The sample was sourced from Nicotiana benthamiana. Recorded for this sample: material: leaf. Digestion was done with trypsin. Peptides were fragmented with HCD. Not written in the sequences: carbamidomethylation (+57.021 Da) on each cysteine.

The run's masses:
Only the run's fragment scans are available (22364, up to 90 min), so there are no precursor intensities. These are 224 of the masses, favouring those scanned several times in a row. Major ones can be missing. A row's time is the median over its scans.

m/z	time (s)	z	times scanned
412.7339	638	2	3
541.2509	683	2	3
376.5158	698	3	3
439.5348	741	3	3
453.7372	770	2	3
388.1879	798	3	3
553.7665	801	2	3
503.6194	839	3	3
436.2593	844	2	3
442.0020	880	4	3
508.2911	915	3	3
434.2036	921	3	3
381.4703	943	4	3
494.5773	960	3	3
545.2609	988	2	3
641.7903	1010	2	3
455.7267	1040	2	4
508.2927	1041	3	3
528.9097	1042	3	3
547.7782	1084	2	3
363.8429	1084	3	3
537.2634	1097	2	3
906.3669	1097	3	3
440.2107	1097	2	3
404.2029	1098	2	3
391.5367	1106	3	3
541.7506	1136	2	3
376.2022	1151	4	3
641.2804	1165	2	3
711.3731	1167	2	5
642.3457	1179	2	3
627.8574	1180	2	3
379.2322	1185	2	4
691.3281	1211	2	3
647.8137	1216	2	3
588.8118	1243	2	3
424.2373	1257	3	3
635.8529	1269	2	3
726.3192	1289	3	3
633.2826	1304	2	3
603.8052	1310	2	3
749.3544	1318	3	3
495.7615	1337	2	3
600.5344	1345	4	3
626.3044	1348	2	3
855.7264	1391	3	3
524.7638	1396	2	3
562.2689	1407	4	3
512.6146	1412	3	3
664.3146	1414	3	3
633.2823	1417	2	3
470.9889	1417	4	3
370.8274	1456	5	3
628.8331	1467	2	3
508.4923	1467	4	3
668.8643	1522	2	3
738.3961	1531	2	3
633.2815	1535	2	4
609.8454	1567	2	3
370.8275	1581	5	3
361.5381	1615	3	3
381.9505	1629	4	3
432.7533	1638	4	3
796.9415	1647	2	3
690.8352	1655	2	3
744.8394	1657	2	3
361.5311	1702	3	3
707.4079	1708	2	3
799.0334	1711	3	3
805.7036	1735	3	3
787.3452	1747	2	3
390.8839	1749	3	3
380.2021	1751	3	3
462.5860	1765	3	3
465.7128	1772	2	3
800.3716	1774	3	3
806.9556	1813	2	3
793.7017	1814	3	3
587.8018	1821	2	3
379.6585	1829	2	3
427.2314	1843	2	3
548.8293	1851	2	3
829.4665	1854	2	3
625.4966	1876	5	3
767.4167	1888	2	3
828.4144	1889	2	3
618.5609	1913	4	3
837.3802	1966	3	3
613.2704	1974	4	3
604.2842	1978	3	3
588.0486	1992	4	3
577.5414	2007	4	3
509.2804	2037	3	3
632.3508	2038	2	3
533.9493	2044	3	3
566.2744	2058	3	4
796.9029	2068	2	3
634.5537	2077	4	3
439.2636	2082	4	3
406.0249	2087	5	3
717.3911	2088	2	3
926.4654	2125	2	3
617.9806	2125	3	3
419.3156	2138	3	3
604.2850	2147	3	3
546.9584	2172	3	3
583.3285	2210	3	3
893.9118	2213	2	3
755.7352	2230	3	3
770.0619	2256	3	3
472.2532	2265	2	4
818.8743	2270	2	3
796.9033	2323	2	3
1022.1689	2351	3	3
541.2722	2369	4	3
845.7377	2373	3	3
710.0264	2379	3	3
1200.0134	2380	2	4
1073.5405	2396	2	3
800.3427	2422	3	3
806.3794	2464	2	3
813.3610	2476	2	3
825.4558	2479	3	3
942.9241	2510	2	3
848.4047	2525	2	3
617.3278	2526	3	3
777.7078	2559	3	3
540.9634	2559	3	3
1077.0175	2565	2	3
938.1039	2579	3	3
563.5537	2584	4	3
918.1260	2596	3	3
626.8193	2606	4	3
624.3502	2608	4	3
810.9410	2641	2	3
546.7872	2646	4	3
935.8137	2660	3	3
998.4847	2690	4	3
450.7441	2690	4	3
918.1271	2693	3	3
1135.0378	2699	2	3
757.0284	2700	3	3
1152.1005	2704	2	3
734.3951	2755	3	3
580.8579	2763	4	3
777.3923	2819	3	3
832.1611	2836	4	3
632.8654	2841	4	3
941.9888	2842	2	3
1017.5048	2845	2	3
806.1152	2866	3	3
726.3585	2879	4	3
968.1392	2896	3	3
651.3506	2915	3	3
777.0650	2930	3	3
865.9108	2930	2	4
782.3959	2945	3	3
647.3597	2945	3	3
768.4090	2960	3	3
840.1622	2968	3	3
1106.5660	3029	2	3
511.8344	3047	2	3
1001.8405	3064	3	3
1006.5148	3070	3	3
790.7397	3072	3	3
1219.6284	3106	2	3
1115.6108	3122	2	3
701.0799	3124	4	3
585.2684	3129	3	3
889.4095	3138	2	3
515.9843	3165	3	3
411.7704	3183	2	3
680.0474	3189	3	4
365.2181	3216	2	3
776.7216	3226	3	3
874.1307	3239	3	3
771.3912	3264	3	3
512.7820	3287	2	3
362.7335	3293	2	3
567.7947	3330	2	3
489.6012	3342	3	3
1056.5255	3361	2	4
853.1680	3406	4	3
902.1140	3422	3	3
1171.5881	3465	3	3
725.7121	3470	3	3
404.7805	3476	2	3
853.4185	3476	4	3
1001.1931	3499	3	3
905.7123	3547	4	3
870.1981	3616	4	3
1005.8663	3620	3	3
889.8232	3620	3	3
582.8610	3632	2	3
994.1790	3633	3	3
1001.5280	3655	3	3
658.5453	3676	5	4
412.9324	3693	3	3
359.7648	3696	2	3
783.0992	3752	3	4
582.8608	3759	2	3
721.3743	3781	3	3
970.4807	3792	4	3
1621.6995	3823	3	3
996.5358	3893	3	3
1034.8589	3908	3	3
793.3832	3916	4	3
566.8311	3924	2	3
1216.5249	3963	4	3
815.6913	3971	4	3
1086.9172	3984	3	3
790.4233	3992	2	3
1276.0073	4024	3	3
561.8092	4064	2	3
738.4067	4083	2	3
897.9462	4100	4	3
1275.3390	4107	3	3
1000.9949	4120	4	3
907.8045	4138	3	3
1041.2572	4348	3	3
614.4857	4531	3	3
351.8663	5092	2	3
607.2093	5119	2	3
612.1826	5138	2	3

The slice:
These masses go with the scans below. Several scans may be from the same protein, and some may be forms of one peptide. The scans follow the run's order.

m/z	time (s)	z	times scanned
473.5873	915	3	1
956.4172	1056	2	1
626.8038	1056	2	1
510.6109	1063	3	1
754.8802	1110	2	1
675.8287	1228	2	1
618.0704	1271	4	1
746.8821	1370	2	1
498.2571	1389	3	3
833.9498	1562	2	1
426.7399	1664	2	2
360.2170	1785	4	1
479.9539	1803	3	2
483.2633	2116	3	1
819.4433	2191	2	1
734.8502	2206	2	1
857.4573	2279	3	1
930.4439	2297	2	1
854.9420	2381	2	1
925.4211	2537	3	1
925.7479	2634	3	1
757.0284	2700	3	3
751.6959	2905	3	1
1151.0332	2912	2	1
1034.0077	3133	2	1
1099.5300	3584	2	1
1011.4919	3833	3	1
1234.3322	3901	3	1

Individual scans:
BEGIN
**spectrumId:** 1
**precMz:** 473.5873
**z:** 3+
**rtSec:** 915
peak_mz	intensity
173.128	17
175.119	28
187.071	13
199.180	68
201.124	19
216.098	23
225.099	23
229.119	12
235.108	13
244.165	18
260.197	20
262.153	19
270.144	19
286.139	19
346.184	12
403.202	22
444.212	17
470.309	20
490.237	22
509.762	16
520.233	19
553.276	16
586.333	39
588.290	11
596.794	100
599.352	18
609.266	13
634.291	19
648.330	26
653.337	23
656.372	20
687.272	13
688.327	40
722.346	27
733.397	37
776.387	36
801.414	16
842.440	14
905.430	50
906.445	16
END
Interpretation: IISSIEQKEESR [leaning] or ILSSIEQKEESR [doubtful]
Protein: 14-3-3-like protein C (P93343, Nicotiana tabacum)
Matched peaks (top candidate):
y1: 175.119
y2: 262.153
y4: 520.233
y5: 648.330
y6: 776.387
y7: 905.430
y8²⁺: 509.762
y9²⁺: 553.276
y10²⁺: 596.794
y11²⁺: 653.337
y7-H2O²⁺: 444.212
y10-NH3²⁺: 588.290
a2: 199.180
internal IS-CO: 173.128
internal IS: 201.124

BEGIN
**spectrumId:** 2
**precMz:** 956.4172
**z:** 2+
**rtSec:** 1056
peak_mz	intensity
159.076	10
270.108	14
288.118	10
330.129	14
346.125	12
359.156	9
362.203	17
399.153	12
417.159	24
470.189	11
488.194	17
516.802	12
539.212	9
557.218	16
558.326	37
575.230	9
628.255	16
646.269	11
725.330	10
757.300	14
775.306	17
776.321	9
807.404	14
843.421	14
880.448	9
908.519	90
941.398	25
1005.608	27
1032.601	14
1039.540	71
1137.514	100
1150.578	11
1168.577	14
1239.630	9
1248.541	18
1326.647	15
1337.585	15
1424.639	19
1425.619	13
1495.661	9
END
Interpretation: ATDAEELYMIHTDCSR [fairly confident]
Protein: Uncharacterized protein LOC104247280 (LOC104247280, A0A1U7YEI2, Nicotiana sylvestris)
Matched peaks:
y6: 775.306
y11: 1424.639
b3: 288.118
b4: 359.156
b5: 488.194
b10: 1137.514
y6-H2O: 757.300
b3-H2O: 270.108
b5-H2O: 470.189
internal AEE: 330.129
internal TDAE: 417.159

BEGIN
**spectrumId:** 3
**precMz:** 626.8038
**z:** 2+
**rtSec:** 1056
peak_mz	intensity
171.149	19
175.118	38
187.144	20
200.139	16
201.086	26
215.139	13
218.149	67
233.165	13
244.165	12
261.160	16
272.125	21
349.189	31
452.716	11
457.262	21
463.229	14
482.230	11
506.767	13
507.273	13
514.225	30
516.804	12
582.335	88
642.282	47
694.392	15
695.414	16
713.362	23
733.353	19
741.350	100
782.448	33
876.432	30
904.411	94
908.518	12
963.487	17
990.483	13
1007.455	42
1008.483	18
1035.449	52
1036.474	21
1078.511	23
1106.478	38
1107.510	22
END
Interpretation: [Acetyl]-AREENVYMAK [confident]
Protein: 14-3-3-like protein C (P93343, Nicotiana tabacum)
Matched peaks:
y2: 218.149
y3: 349.189
b5: 642.282
b6: 741.350
b7: 904.411
b8: 1035.449
y2-H2O: 200.139
a8: 1007.455

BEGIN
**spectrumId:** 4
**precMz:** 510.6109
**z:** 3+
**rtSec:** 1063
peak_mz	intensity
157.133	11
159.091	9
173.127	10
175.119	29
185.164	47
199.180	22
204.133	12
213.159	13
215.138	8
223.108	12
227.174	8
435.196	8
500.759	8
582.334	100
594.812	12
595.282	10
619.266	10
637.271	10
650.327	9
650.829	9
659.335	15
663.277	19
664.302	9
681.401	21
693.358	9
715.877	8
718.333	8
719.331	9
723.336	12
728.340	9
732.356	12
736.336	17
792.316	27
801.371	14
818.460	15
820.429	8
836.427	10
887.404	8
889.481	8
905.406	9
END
Interpretation: VLEGANQHVPPNVR [confident]
Protein: RNA helicase (LOC104217693, A0A1U7VMW2, Nicotiana sylvestris)
Matched peaks:
y1: 175.119
y5: 582.334
y6: 681.401
y7: 818.460
y11²⁺: 594.812
y12²⁺: 659.335
y13²⁺: 715.877
b2: 213.159
y12-H2O²⁺: 650.327
a2: 185.164
y12-H2O²⁺ iso1: 650.829

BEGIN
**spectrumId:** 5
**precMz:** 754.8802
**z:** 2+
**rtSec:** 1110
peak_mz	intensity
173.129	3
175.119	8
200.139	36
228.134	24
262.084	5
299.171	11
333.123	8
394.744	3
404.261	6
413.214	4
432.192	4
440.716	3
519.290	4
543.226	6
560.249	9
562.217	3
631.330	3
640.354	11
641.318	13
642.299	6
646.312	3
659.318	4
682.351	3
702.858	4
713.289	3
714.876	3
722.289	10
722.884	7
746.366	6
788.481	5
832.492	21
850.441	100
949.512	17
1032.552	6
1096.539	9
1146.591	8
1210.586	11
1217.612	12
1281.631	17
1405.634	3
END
Interpretation: NIANM[Oxidation]VPAYDKTR [confident]
Protein: Carbonic anhydrase, chloroplastic (P27141, Nicotiana tabacum)
Matched peaks:
y1: 175.119
y3: 404.261
y4: 519.290
y5: 682.351
y7: 850.441
y8: 949.512
y9: 1096.539
y10: 1210.586
y11: 1281.631
y11²⁺: 641.318
b2: 228.134
b3: 299.171
b4: 413.214
b5: 560.249
b6: 659.318
y9-CH4SO: 1032.552
y10-CH4SO: 1146.591
b5-NH3: 543.226
a2: 200.139
p-CH4SO²⁺: 722.884
p-NH3²⁺: 746.366
internal NM[Oxidation]: 262.084
internal ANM[Oxidation]: 333.123
internal ANM[Oxidation]V: 432.192

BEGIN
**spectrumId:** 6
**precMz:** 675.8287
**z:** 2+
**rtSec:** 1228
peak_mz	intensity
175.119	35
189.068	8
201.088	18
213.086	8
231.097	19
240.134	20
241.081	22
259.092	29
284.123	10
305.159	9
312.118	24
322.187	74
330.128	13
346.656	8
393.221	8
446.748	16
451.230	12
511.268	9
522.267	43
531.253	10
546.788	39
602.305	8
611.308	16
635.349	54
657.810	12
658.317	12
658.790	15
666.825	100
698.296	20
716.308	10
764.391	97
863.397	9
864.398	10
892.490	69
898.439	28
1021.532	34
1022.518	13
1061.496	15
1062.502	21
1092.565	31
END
Interpretation: EEAEKEIAEFR [confident]
Protein: V-type proton ATPase subunit G 1 (VATG1, O82702, Nicotiana tabacum) (or a close relative)
Matched peaks:
y1: 175.119
y2: 322.187
y3: 451.230
y4: 522.267
y5: 635.349
y6: 764.391
y7: 892.490
y7²⁺: 446.748
y8: 1021.532
y8²⁺: 511.268
y9: 1092.565
y9²⁺: 546.788
y10²⁺: 611.308
b2: 259.092
b3: 330.128
b6: 716.308
y2-NH3: 305.159
y10-H2O²⁺: 602.305
b2-H2O: 241.081
b3-H2O: 312.118
b6-H2O: 698.296
a2: 231.097
p-H2O²⁺: 666.825
internal EA: 201.088

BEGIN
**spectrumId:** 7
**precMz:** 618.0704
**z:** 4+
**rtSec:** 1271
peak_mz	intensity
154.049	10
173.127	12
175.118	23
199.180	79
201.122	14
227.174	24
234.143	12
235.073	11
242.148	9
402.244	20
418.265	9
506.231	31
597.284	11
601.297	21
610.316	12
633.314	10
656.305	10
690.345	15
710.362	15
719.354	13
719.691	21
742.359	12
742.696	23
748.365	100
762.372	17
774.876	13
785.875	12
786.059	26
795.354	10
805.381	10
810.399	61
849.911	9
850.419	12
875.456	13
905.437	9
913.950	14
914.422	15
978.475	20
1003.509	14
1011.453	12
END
Interpretation: IISSIEQKEESRGNEDHVASIK [fairly confident]
Protein: a variant or close relative of 14-3-3-like protein C (P93343, Nicotiana tabacum)
Matched peaks:
y4: 418.265
y14²⁺: 785.875
y16²⁺: 913.950
y17²⁺: 978.475
y18³⁺: 690.345
y19³⁺: 719.354
y20³⁺: 748.365
y21³⁺: 786.059
b2: 227.174
y4-NH3²⁺: 201.122
y16-NH3²⁺: 905.437
a2: 199.180
y19³⁺ iso1: 719.691

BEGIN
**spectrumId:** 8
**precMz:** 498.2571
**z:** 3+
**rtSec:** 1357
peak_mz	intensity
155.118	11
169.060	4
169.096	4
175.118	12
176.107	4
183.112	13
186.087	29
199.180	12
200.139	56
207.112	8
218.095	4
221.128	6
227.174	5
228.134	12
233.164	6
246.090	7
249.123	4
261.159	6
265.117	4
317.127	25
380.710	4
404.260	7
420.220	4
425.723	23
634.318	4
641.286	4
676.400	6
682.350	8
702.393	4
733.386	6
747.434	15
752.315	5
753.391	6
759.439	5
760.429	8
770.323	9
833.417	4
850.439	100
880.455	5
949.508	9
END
Against scan 5, this peptide measures about 16.00 Da lighter. The peaks in common include that scan's b2, y1, y3, y5, y7 and y8.
Interpretation: NIANMVPAYDKTR [confident]
Protein: Carbonic anhydrase, chloroplastic (P27141, Nicotiana tabacum)
Matched peaks:
y1: 175.118
y3: 404.260
y5: 682.350
y6: 753.391
y7: 850.439
y7²⁺: 425.723
y8: 949.508
b2: 228.134
y7-NH3: 833.417
a2: 200.139
internal PA: 169.096
internal AN: 186.087
internal NM-CO: 218.095
internal NM: 246.090
internal ANM: 317.127

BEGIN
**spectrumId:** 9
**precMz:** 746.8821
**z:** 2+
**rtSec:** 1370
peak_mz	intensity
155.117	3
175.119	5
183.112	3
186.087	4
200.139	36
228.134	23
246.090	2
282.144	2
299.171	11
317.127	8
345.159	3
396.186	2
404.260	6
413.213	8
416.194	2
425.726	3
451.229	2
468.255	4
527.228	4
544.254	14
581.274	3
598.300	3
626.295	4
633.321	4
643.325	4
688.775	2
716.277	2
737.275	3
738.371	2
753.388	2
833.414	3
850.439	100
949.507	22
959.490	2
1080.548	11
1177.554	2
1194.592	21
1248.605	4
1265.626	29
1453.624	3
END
Same neutral mass as scan 8, in a different charge state and at about the same time. Shared peaks include that scan's b2, y1, y3, y6, y7, y7²⁺ and y8.
Interpretation: NIANMVPAYDKTR [confident]
Protein: Carbonic anhydrase, chloroplastic (P27141, Nicotiana tabacum)
Matched peaks:
y1: 175.119
y3: 404.260
y6: 753.388
y7: 850.439
y7²⁺: 425.726
y8: 949.507
y9: 1080.548
y10: 1194.592
y11: 1265.626
y11²⁺: 633.321
b2: 228.134
b3: 299.171
b4: 413.213
b5: 544.254
b6: 643.325
y7-NH3: 833.414
y10-NH3: 1177.554
y11-NH3: 1248.605
b3-NH3: 282.144
b4-NH3: 396.186
b5-NH3: 527.228
b6-NH3: 626.295
a2: 200.139
p-NH3²⁺: 738.371
internal AN: 186.087
internal NM: 246.090
internal ANM: 317.127
internal NMV: 345.159
internal ANMV: 416.194

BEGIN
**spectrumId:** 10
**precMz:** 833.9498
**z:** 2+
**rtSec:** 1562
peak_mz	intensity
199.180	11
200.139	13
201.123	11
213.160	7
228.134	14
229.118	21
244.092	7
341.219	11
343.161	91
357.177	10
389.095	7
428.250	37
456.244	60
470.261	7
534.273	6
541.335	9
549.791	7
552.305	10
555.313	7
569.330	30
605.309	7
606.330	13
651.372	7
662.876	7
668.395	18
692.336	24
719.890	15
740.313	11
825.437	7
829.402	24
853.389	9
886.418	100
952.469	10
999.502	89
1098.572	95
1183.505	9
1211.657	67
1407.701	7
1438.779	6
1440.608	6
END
Interpretation: VENIIVIGHSACGGIK [fairly confident] or VENILVIGHSACGGIK [doubtful]
Protein: a variant or close relative of Carbonic anhydrase, chloroplastic (P27141, Nicotiana tabacum)
Matched peaks (top candidate):
y5: 534.273
y6: 605.309
y7: 692.336
y8: 829.402
y9: 886.418
y10: 999.502
y11: 1098.572
y11²⁺: 549.791
y12: 1211.657
y12²⁺: 606.330
y13²⁺: 662.876
y14: 1438.779
y14²⁺: 719.890
b2: 229.118
b3: 343.161
b4: 456.244
b5: 569.330
b6: 668.395
b14: 1407.701
b5-NH3: 552.305
b6-NH3: 651.372
a2: 201.123
a4: 428.250
a5: 541.335
p-NH3²⁺: 825.437
internal NI-CO: 200.139
internal IV: 213.160
internal NI: 228.134
internal EN: 244.092
internal NII: 341.219
internal ENI: 357.177
internal ENII: 470.261

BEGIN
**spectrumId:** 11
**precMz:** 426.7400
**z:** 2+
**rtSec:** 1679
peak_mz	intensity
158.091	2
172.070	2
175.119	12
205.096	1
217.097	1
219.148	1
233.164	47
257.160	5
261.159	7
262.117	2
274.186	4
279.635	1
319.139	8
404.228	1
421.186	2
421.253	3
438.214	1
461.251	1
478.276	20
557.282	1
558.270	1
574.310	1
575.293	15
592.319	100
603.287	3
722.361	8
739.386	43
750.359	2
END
Interpretation: LFNGFVR [confident]
Protein: GTP diphosphokinase (LOC104242241, A0A1U7XXE4, Nicotiana sylvestris)
Matched peaks:
y1: 175.119
y2: 274.186
y3: 421.253
y4: 478.276
y5: 592.319
y6: 739.386
b2: 261.159
y1-NH3: 158.091
y2-NH3: 257.160
y3-NH3: 404.228
y4-NH3: 461.251
y5-NH3: 575.293
y6-NH3: 722.361
a2: 233.164
internal NG: 172.070
internal GF: 205.096
internal FN: 262.117
internal FNG: 319.139

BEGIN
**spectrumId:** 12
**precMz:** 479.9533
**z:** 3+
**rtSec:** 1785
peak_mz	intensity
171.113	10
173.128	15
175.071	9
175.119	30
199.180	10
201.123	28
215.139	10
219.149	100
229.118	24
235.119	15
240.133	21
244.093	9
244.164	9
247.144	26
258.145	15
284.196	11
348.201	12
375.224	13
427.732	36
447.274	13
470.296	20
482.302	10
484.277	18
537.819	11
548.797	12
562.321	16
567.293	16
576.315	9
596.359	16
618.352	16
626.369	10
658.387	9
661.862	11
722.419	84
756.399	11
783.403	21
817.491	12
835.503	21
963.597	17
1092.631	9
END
Interpretation: FVVEKLPHIVEK [confident]
Protein: S-norcoclaurine synthase-like (LOC104218203, A0A1U7VX23, Nicotiana sylvestris)
Matched peaks:
y3: 375.224
y6: 722.419
y7: 835.503
y8: 963.597
y8²⁺: 482.302
y9: 1092.631
y10²⁺: 596.359
b2: 247.144
y2-H2O: 258.145
y4-H2O: 470.296
y7-H2O: 817.491
y9-H2O²⁺: 537.819
a2: 219.149
internal VE-CO: 201.123
internal VE: 229.118
internal PH: 235.119
internal LPH: 348.201
internal PHIV: 447.274
internal PHIVE: 576.315

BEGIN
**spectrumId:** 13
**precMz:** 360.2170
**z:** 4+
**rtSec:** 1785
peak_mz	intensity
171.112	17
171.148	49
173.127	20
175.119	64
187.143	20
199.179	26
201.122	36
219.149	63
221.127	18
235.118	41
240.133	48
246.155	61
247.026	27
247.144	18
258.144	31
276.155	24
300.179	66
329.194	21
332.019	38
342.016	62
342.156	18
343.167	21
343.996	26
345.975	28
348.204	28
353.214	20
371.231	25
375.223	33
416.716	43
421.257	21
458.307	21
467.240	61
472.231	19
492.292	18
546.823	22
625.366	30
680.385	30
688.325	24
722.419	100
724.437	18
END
The same neutral mass as scan 12, at another charge and at about the same time. Recurring here: scan 12's b2, y3 and y6.
Interpretation: FVVEKLPHIVEK [confident]
Protein: S-norcoclaurine synthase-like (LOC104218203, A0A1U7VX23, Nicotiana sylvestris)
Matched peaks:
y2: 276.155
y3: 375.223
y5: 625.366
y6: 722.419
y9²⁺: 546.823
b2: 247.144
y2-H2O: 258.144
a2: 219.149
internal LPH: 348.204
internal EKL: 371.231

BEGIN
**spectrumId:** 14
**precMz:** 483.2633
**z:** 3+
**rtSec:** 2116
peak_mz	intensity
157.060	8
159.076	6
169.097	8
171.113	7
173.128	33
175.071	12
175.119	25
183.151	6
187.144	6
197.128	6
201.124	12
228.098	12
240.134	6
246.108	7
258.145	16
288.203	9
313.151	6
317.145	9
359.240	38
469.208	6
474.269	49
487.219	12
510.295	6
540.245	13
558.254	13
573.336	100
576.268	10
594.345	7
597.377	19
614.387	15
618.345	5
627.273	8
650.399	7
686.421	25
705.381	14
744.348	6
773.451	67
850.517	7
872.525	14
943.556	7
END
Interpretation: SSAASTAVSIVDAIR [confident]
Protein: Malate dehydrogenase [NADP], chloroplastic (LOC104222455, A0A1U7WCP6, Nicotiana sylvestris)
Matched peaks:
y1: 175.119
y2: 288.203
y3: 359.240
y4: 474.269
y5: 573.336
y6: 686.421
y7: 773.451
y8: 872.525
y9: 943.556
b2: 175.071
b3: 246.108
b4: 317.145
b7: 576.268
b2-H2O: 157.060
b3-H2O: 228.098
b6-H2O: 487.219
b7-H2O: 558.254
b9-H2O: 744.348
internal SA: 159.076
internal AV: 171.113
internal SI-CO: 173.128
internal SI: 201.124
internal AVS-H2O: 240.134
internal AVS: 258.145

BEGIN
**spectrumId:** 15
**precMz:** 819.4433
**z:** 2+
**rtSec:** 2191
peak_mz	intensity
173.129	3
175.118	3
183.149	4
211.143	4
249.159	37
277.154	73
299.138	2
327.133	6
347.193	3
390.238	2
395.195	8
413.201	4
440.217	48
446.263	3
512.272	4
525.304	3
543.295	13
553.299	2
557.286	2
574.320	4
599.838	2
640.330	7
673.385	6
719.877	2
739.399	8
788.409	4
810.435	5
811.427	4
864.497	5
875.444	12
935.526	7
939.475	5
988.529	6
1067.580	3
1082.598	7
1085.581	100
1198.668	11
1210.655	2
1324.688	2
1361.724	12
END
Interpretation: IYYLPLSDVQVAEK [leaning]
Matched peaks:
y3: 347.193
y4: 446.263
y5: 574.320
y6: 673.385
y7: 788.409
y8: 875.444
y9: 988.529
y10: 1085.581
y10²⁺: 543.295
y11: 1198.668
y11²⁺: 599.838
y12: 1361.724
b2: 277.154
b3: 440.217
b4: 553.299
y5-NH3: 557.286
y10-H2O: 1067.580
a2: 249.159
a4: 525.304
p-H2O²⁺: 810.435
internal LP-CO: 183.149
internal LP: 211.143
internal YY-CO: 299.138
internal YY: 327.133
internal PLSD: 413.201
internal PLSDV: 512.272
internal PLSDVQ: 640.330

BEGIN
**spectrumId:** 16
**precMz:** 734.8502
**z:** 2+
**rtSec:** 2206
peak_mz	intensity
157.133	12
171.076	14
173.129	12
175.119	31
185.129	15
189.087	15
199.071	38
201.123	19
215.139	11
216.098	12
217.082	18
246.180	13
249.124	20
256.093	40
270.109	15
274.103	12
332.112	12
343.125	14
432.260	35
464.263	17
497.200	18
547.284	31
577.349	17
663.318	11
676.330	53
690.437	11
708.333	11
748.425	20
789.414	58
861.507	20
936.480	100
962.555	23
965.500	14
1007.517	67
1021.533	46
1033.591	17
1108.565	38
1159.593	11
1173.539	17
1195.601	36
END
Interpretation: GSESTAFIEDWVK [confident]
Protein: Carbonic anhydrase, chloroplastic (P27141, Nicotiana tabacum)
Matched peaks:
y2: 246.180
y3: 432.260
y4: 547.284
y5: 676.330
y6: 789.414
y7: 936.480
y8: 1007.517
y9: 1108.565
y10: 1195.601
b3: 274.103
b3-H2O: 256.093
b4-H2O: 343.125
internal ST-H2O: 171.076
internal ST: 189.087
internal SE-H2O: 199.071
internal SE: 217.082

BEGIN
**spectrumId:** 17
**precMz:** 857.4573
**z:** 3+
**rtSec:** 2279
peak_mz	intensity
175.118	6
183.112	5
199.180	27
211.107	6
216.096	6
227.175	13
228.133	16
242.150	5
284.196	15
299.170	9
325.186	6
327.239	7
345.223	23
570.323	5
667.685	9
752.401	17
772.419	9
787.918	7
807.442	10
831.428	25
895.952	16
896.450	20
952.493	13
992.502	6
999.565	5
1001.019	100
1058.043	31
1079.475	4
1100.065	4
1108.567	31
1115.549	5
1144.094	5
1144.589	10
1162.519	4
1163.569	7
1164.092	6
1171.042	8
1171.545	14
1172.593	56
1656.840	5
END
Interpretation: IIGATNPLESAPGTIRGDYAIDIGR [confident]
Protein: Nucleoside diphosphate kinase 1 (Q56E62, Nicotiana tabacum)
Matched peaks:
y1: 175.118
y3: 345.223
y7: 807.442
y14²⁺: 752.401
y15²⁺: 787.918
y16²⁺: 831.428
y17²⁺: 895.952
y18²⁺: 952.493
y19²⁺: 1001.019
y20²⁺: 1058.043
y21²⁺: 1108.567
y22²⁺: 1144.094
y23²⁺: 1172.593
b2: 227.175
b3: 284.196
b6: 570.323
y19-NH3²⁺: 992.502
y23-NH3²⁺: 1164.092
a2: 199.180
internal TN: 216.096
internal IGA: 242.150
internal NPL: 325.186
y17²⁺ iso1: 896.450
y22²⁺ iso1: 1144.589

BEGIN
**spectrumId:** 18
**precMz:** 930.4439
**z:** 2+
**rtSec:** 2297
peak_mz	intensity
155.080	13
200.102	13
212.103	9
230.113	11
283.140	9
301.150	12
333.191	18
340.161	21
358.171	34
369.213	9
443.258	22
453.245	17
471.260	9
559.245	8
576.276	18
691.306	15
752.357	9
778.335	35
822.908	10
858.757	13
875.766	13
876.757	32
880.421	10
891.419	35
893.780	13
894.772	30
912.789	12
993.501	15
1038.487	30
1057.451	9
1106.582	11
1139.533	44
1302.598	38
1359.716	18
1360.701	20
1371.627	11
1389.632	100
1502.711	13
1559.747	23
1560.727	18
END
Interpretation: AGATGISYTFLSDQDWK [confident]
Protein: RNA helicase (LOC104217693, A0A1U7VMW2, Nicotiana sylvestris)
Matched peaks:
y2: 333.191
y4: 576.276
y5: 691.306
y6: 778.335
y7: 891.419
y8: 1038.487
y9: 1139.533
y10: 1302.598
y11: 1389.632
y12: 1502.711
y13: 1559.747
b3: 200.102
b4: 301.150
b5: 358.171
b6: 471.260
y4-NH3: 559.245
y11-H2O: 1371.627
b4-H2O: 283.140
b5-H2O: 340.161
b6-H2O: 453.245
a6: 443.258
internal GAT-H2O: 212.103
internal GAT: 230.113
Probable second peptide in the scan: KEQVFSTYSDNQPGVLIQVYEGER/3 at m/z 929.46, with y6 752.357, y8 993.501, y9 1106.582, y12 1359.716

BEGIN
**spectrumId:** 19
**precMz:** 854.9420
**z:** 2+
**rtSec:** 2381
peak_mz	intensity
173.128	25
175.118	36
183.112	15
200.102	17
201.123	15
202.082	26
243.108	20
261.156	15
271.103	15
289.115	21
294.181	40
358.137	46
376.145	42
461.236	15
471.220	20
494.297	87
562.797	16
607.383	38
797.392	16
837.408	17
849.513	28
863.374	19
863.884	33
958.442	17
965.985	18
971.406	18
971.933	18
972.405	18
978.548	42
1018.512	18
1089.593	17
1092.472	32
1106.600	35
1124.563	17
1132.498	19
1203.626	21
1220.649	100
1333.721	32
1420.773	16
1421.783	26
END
Interpretation: SSNSLNQEEIISLFK [confident]
Protein: Rho-N domain-containing protein 1, chloroplastic (LOC104226039, A0A1U7WPP4, Nicotiana sylvestris)
Matched peaks:
y2: 294.181
y4: 494.297
y5: 607.383
y7: 849.513
y8: 978.548
y9: 1106.600
y10: 1220.649
y11: 1333.721
y12: 1420.773
b3: 289.115
b4: 376.145
y9-NH3: 1089.593
y10-NH3: 1203.626
b3-H2O: 271.103
b4-H2O: 358.137
b5-H2O: 471.220
b9-H2O: 971.406
b9-NH3: 972.405
internal SL-CO: 173.128
internal SL-H2O: 183.112
internal SL: 201.123
internal SN: 202.082
internal NQ: 243.108
y12 iso1: 1421.783

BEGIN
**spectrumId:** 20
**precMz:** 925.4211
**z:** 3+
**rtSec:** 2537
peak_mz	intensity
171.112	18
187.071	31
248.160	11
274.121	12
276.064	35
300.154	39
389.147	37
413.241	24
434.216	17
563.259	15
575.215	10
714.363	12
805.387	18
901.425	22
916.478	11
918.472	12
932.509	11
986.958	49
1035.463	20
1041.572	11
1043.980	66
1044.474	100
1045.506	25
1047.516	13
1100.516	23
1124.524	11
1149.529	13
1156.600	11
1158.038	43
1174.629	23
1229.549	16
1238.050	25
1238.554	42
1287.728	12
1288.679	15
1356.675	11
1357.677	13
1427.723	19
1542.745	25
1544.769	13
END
Interpretation: GEICDINGNCVDAAEDEFFRLTTK [confident]
Protein: a variant or close relative of ATP synthase gamma chain, chloroplastic (ATPC, P29790, Nicotiana tabacum)
Matched peaks:
y2: 248.160
y8: 1041.572
y9: 1156.600
y11: 1356.675
y12: 1427.723
y12²⁺: 714.363
y13: 1542.745
y15²⁺: 901.425
y17²⁺: 986.958
y18²⁺: 1043.980
y19²⁺: 1100.516
y20²⁺: 1158.038
y21²⁺: 1238.050
b2: 187.071
b3: 300.154
b5: 575.215
y18-NH3²⁺: 1035.463
y20-NH3²⁺: 1149.529
y21-NH3²⁺: 1229.549
internal IC: 274.121
internal CD: 276.064
internal ICD: 389.147
y18²⁺ iso1: 1044.474
y21²⁺ iso1: 1238.554
y11 iso1: 1357.677

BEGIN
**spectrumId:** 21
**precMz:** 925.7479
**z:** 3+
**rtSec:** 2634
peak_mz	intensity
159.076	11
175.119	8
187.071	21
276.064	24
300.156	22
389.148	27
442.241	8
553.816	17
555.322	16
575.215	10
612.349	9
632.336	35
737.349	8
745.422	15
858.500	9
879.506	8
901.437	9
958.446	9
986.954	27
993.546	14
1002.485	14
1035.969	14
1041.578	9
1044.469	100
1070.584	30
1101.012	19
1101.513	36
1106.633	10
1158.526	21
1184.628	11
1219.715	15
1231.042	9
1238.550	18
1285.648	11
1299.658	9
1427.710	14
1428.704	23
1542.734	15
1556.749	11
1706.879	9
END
Against scan 20, this peptide measures about 0.98 Da heavier. Shared peaks include that scan's b2, b3, b5, y8, y12, y13, y15²⁺ and y17²⁺. Moved by the same mass, divided by the ion's charge: scan 20's y18²⁺ to 1044.469, y19²⁺ to 1101.012, y20²⁺ to 1158.526, y21²⁺ to 1238.550.
Interpretation: GEICDIN[Deamidated]GNCVDAAEDEFFRLTTK [confident]
Protein: a variant or close relative of ATP synthase gamma chain, chloroplastic (ATPC, P29790, Nicotiana tabacum)
Matched peaks:
y8: 1041.578
y10: 1285.648
y12: 1427.710
y13: 1542.734
y15²⁺: 901.437
y16²⁺: 958.446
y17²⁺: 986.954
y18²⁺: 1044.469
y19²⁺: 1101.012
y20²⁺: 1158.526
y21²⁺: 1238.550
b2: 187.071
b3: 300.156
b5: 575.215
y18-NH3²⁺: 1035.969
a2: 159.076
internal CD: 276.064
internal ICD: 389.148
y19²⁺ iso1: 1101.513
y12 iso1: 1428.704

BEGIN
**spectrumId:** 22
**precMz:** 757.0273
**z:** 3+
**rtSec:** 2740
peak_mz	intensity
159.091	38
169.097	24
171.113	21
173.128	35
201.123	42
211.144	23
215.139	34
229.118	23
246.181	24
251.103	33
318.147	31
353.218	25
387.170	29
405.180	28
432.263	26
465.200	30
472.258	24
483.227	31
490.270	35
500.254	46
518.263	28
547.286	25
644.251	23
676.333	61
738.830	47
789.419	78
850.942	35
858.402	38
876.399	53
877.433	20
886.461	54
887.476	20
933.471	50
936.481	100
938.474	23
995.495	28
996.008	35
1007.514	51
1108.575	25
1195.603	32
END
Against scan 16, this peptide measures about 800.37 Da heavier. The peaks in common include scan 16's y3, y4, y5, y6, y7, y8, y9 and y10.
Interpretation: GLM[Oxidation]SLPADGSESTAFIEDWVK [confident]
Protein: Carbonic anhydrase, chloroplastic (P27141, Nicotiana tabacum)
Matched peaks:
y2: 246.181
y3: 432.263
y4: 547.286
y5: 676.333
y6: 789.419
y7: 936.481
y8: 1007.514
y9: 1108.575
y10: 1195.603
y16²⁺: 876.399
b2: 171.113
b3: 318.147
b4: 405.180
b5: 518.263
b9: 858.402
b4-H2O: 387.170
b5-H2O: 500.254
a5: 490.270
internal PA: 169.097
internal SL-CO: 173.128
internal SL: 201.123
internal LP: 211.144
imm(W): 159.091

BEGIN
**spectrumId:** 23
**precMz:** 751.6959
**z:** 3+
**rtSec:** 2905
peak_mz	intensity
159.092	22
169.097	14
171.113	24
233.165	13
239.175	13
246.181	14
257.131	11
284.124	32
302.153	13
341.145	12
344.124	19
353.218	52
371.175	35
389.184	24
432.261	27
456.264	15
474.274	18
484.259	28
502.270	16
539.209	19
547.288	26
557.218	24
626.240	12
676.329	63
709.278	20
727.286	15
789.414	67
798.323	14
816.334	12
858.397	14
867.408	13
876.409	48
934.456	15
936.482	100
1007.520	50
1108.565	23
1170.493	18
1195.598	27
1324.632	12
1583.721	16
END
Compared with scan 22, this peptide measures about 15.99 Da lighter. The peaks in common include that scan's y4, y5, y6, y7, y8, y9, y10 and y16²⁺. Shifted by that mass: scan 22's b3 to 302.153, b4 to 389.184, b5 to 502.270.
Interpretation: GLMSLPADGSESTAFIEDWVK [confident]
Protein: Carbonic anhydrase, chloroplastic (P27141, Nicotiana tabacum)
Matched peaks:
y2: 246.181
y3: 432.261
y4: 547.288
y5: 676.329
y6: 789.414
y7: 936.482
y8: 1007.520
y9: 1108.565
y10: 1195.598
y11: 1324.632
y14: 1583.721
y16²⁺: 876.409
b2: 171.113
b3: 302.153
b4: 389.184
b5: 502.270
y16-H2O²⁺: 867.408
b4-H2O: 371.175
b5-H2O: 484.259
a5: 474.274
internal PA: 169.097
internal PAD: 284.124
internal PADG: 341.145
internal PADGSE: 557.218
imm(W): 159.092

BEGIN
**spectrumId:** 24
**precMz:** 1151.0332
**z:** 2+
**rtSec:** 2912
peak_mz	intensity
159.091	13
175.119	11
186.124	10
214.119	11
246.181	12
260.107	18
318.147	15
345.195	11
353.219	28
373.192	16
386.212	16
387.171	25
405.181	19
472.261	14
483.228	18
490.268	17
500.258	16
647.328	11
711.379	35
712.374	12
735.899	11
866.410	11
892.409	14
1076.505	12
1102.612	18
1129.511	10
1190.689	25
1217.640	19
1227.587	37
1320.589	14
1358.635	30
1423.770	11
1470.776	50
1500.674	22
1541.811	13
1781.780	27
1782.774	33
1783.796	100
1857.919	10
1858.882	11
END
Interpretation: GLM[Oxidation]SLPADGSESTAFIEDW[Dioxidation]VK [doubtful]
Protein: Carbonic anhydrase, chloroplastic (P27141, Nicotiana tabacum), if the peptide is right
Matched peaks:
y2: 246.181
y10: 1227.587
y13: 1500.674
y16: 1783.796
y16²⁺: 892.409
b3: 318.147
b4: 405.181
b4-H2O: 387.171
b5-H2O: 500.258
imm(W): 159.091

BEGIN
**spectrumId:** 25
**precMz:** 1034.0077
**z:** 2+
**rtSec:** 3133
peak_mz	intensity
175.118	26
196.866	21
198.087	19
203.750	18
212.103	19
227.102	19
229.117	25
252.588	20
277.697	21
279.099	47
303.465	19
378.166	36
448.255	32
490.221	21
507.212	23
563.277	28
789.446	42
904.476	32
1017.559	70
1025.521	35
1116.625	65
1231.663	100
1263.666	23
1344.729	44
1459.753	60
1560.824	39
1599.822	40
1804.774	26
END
Interpretation: YDVETDIDVLDLLDTATR [confident]
Protein: Uncharacterized protein C167.05-like (LOC104232279, A0A1U7WV12, Nicotiana sylvestris)
Matched peaks:
y1: 175.118
y4: 448.255
y5: 563.277
y7: 789.446
y8: 904.476
y9: 1017.559
y10: 1116.625
y11: 1231.663
y12: 1344.729
y13: 1459.753
y14: 1560.824
b2: 279.099
b3: 378.166
b4: 507.212
internal VE: 229.117

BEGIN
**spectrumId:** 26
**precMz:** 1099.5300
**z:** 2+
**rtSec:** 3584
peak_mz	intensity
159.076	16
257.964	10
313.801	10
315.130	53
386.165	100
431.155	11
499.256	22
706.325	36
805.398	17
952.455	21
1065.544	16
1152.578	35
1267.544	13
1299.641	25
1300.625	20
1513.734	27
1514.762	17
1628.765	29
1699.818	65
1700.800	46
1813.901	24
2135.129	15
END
Interpretation: DAQAIADDVFSLFVSEEVDK [confident]
Protein: ATP synthase gamma chain, chloroplastic (ATPC, P29790, Nicotiana tabacum)
Matched peaks:
y6: 706.325
y7: 805.398
y8: 952.455
y9: 1065.544
y10: 1152.578
y11: 1299.641
y13: 1513.734
y14: 1628.765
y15: 1699.818
b3: 315.130
b4: 386.165
b5: 499.256
a2: 159.076

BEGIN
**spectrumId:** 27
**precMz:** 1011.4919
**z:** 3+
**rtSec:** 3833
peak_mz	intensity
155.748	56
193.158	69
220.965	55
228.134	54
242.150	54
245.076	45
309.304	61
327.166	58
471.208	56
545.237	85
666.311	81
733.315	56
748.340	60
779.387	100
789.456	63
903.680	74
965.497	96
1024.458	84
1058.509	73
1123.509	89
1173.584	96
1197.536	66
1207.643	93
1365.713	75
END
Interpretation: NDPAFSYEETVQTAISALQSVLQEDFK at M+2 [tentative]
Protein: Proteasome subunit alpha type-6 (PAA1, Q9XG77, Nicotiana tabacum), if the peptide is right
Matched peaks:
y5: 666.311
y6: 779.387
y8: 965.497
b5: 545.237

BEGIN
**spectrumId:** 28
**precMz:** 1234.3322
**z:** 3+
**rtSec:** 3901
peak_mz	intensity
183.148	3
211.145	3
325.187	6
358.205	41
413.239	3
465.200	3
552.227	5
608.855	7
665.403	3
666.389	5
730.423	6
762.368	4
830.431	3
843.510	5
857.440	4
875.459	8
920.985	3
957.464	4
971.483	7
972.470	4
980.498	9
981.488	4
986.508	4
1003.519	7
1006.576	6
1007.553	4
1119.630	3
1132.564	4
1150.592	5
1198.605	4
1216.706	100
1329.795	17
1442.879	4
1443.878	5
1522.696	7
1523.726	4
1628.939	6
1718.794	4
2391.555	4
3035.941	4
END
Interpretation: TTDFSPILQFEQDPVQILDALLPLYLNSQILR [confident]
Protein: ATP synthase gamma chain, chloroplastic (ATPC, P29790, Nicotiana tabacum)
Matched peaks:
y6: 730.423
y7: 843.510
y8: 1006.576
y9: 1119.630
y10: 1216.706
y10²⁺: 608.855
y11: 1329.795
y11²⁺: 665.403
y12: 1442.879
y14: 1628.939
b4: 465.200
b5: 552.227
b7: 762.368
b8: 875.459
b9: 1003.519
b10: 1150.592
b13: 1522.696
b15: 1718.794
b8-H2O: 857.440
b10-H2O: 1132.564
internal PI-CO: 183.148
internal PI: 211.145
internal PVQ: 325.187
internal ILDA: 413.239
internal PVQILD: 666.389
y12 iso1: 1443.878

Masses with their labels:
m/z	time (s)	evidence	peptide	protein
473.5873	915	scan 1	IISSIEQKEESR (I or L uncertain)	14-3-3-like protein C (P93343)
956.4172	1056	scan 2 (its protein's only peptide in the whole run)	ATDAEELYMIHTDCSR	Uncharacterized protein LOC104247280 (A0A1U7YEI2) (rests on one peptide)
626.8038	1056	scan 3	[Acetyl]-AREENVYMAK	14-3-3-like protein C (P93343)
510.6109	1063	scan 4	VLEGANQHVPPNVR	RNA helicase (A0A1U7VMW2)
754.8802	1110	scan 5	NIANM[Oxidation]VPAYDKTR	Carbonic anhydrase, chloroplastic (P27141)
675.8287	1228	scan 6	EEAEKEIAEFR	VATG1 (or a close relative)
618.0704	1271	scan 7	IISSIEQKEESRGNEDHVASIK	a variant or close relative of 14-3-3-like protein C (P93343)
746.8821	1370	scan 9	NIANMVPAYDKTR	Carbonic anhydrase, chloroplastic (P27141)
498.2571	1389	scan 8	NIANMVPAYDKTR	Carbonic anhydrase, chloroplastic (P27141)
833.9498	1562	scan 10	VENIIVIGHSACGGIK	a variant or close relative of Carbonic anhydrase, chloroplastic (P27141)
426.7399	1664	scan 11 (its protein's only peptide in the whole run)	LFNGFVR	GTP diphosphokinase (A0A1U7XXE4) (rests on one peptide)
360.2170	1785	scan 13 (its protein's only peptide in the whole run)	FVVEKLPHIVEK	S-norcoclaurine synthase-like (A0A1U7VX23) (rests on one peptide)
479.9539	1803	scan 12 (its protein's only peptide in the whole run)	FVVEKLPHIVEK	S-norcoclaurine synthase-like (A0A1U7VX23) (rests on one peptide)
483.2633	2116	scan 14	SSAASTAVSIVDAIR	Malate dehydrogenase [NADP], chloroplastic (A0A1U7WCP6)
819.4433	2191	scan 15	IYYLPLSDVQVAEK (uncertain)	-
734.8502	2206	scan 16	GSESTAFIEDWVK	Carbonic anhydrase, chloroplastic (P27141)
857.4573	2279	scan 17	IIGATNPLESAPGTIRGDYAIDIGR	Nucleoside diphosphate kinase 1 (Q56E62)
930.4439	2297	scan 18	AGATGISYTFLSDQDWK	RNA helicase (A0A1U7VMW2)
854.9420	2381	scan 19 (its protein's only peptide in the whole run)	SSNSLNQEEIISLFK	Rho-N domain-containing protein 1, chloroplastic (A0A1U7WPP4) (rests on one peptide)
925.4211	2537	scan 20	GEICDINGNCVDAAEDEFFRLTTK	a variant or close relative of ATPC
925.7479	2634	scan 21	GEICDIN[Deamidated]GNCVDAAEDEFFRLTTK	a variant or close relative of ATPC
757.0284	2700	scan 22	GLM[Oxidation]SLPADGSESTAFIEDWVK	Carbonic anhydrase, chloroplastic (P27141)
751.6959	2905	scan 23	GLMSLPADGSESTAFIEDWVK	Carbonic anhydrase, chloroplastic (P27141)
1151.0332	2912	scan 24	GLM[Oxidation]SLPADGSESTAFIEDW[Dioxidation]VK (only a guess)	Carbonic anhydrase, chloroplastic (P27141), if the peptide is right
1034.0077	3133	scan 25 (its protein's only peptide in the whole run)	YDVETDIDVLDLLDTATR	Uncharacterized protein C167.05-like (A0A1U7WV12) (rests on one peptide)
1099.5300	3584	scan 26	DAQAIADDVFSLFVSEEVDK	ATPC
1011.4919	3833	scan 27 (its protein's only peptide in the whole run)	NDPAFSYEETVQTAISALQSVLQEDFK at M+2 (uncertain)	PAA1, if the peptide is right (rests on one peptide)
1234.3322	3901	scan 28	TTDFSPILQFEQDPVQILDALLPLYLNSQILR	ATPC

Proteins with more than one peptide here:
- Scans 1, 3 and 7: 3 peptides of 14-3-3-like protein C (P93343, Nicotiana tabacum) or of its close relatives.
- Scans 4 and 18: 2 peptides of RNA helicase (LOC104217693, A0A1U7VMW2, Nicotiana sylvestris). These scans cover residues 825-841 and 849-862 of its 1114 residues.
- Scans 5, 8, 9, 10, 16, 22 and 23: 4 peptides of Carbonic anhydrase, chloroplastic (P27141, Nicotiana tabacum) or of its close relatives. Scan 24 may belong here too.
- Scans 20, 21, 26 and 28: 3 peptides of ATP synthase gamma chain, chloroplastic (ATPC, P29790, Nicotiana tabacum) or of its close relatives.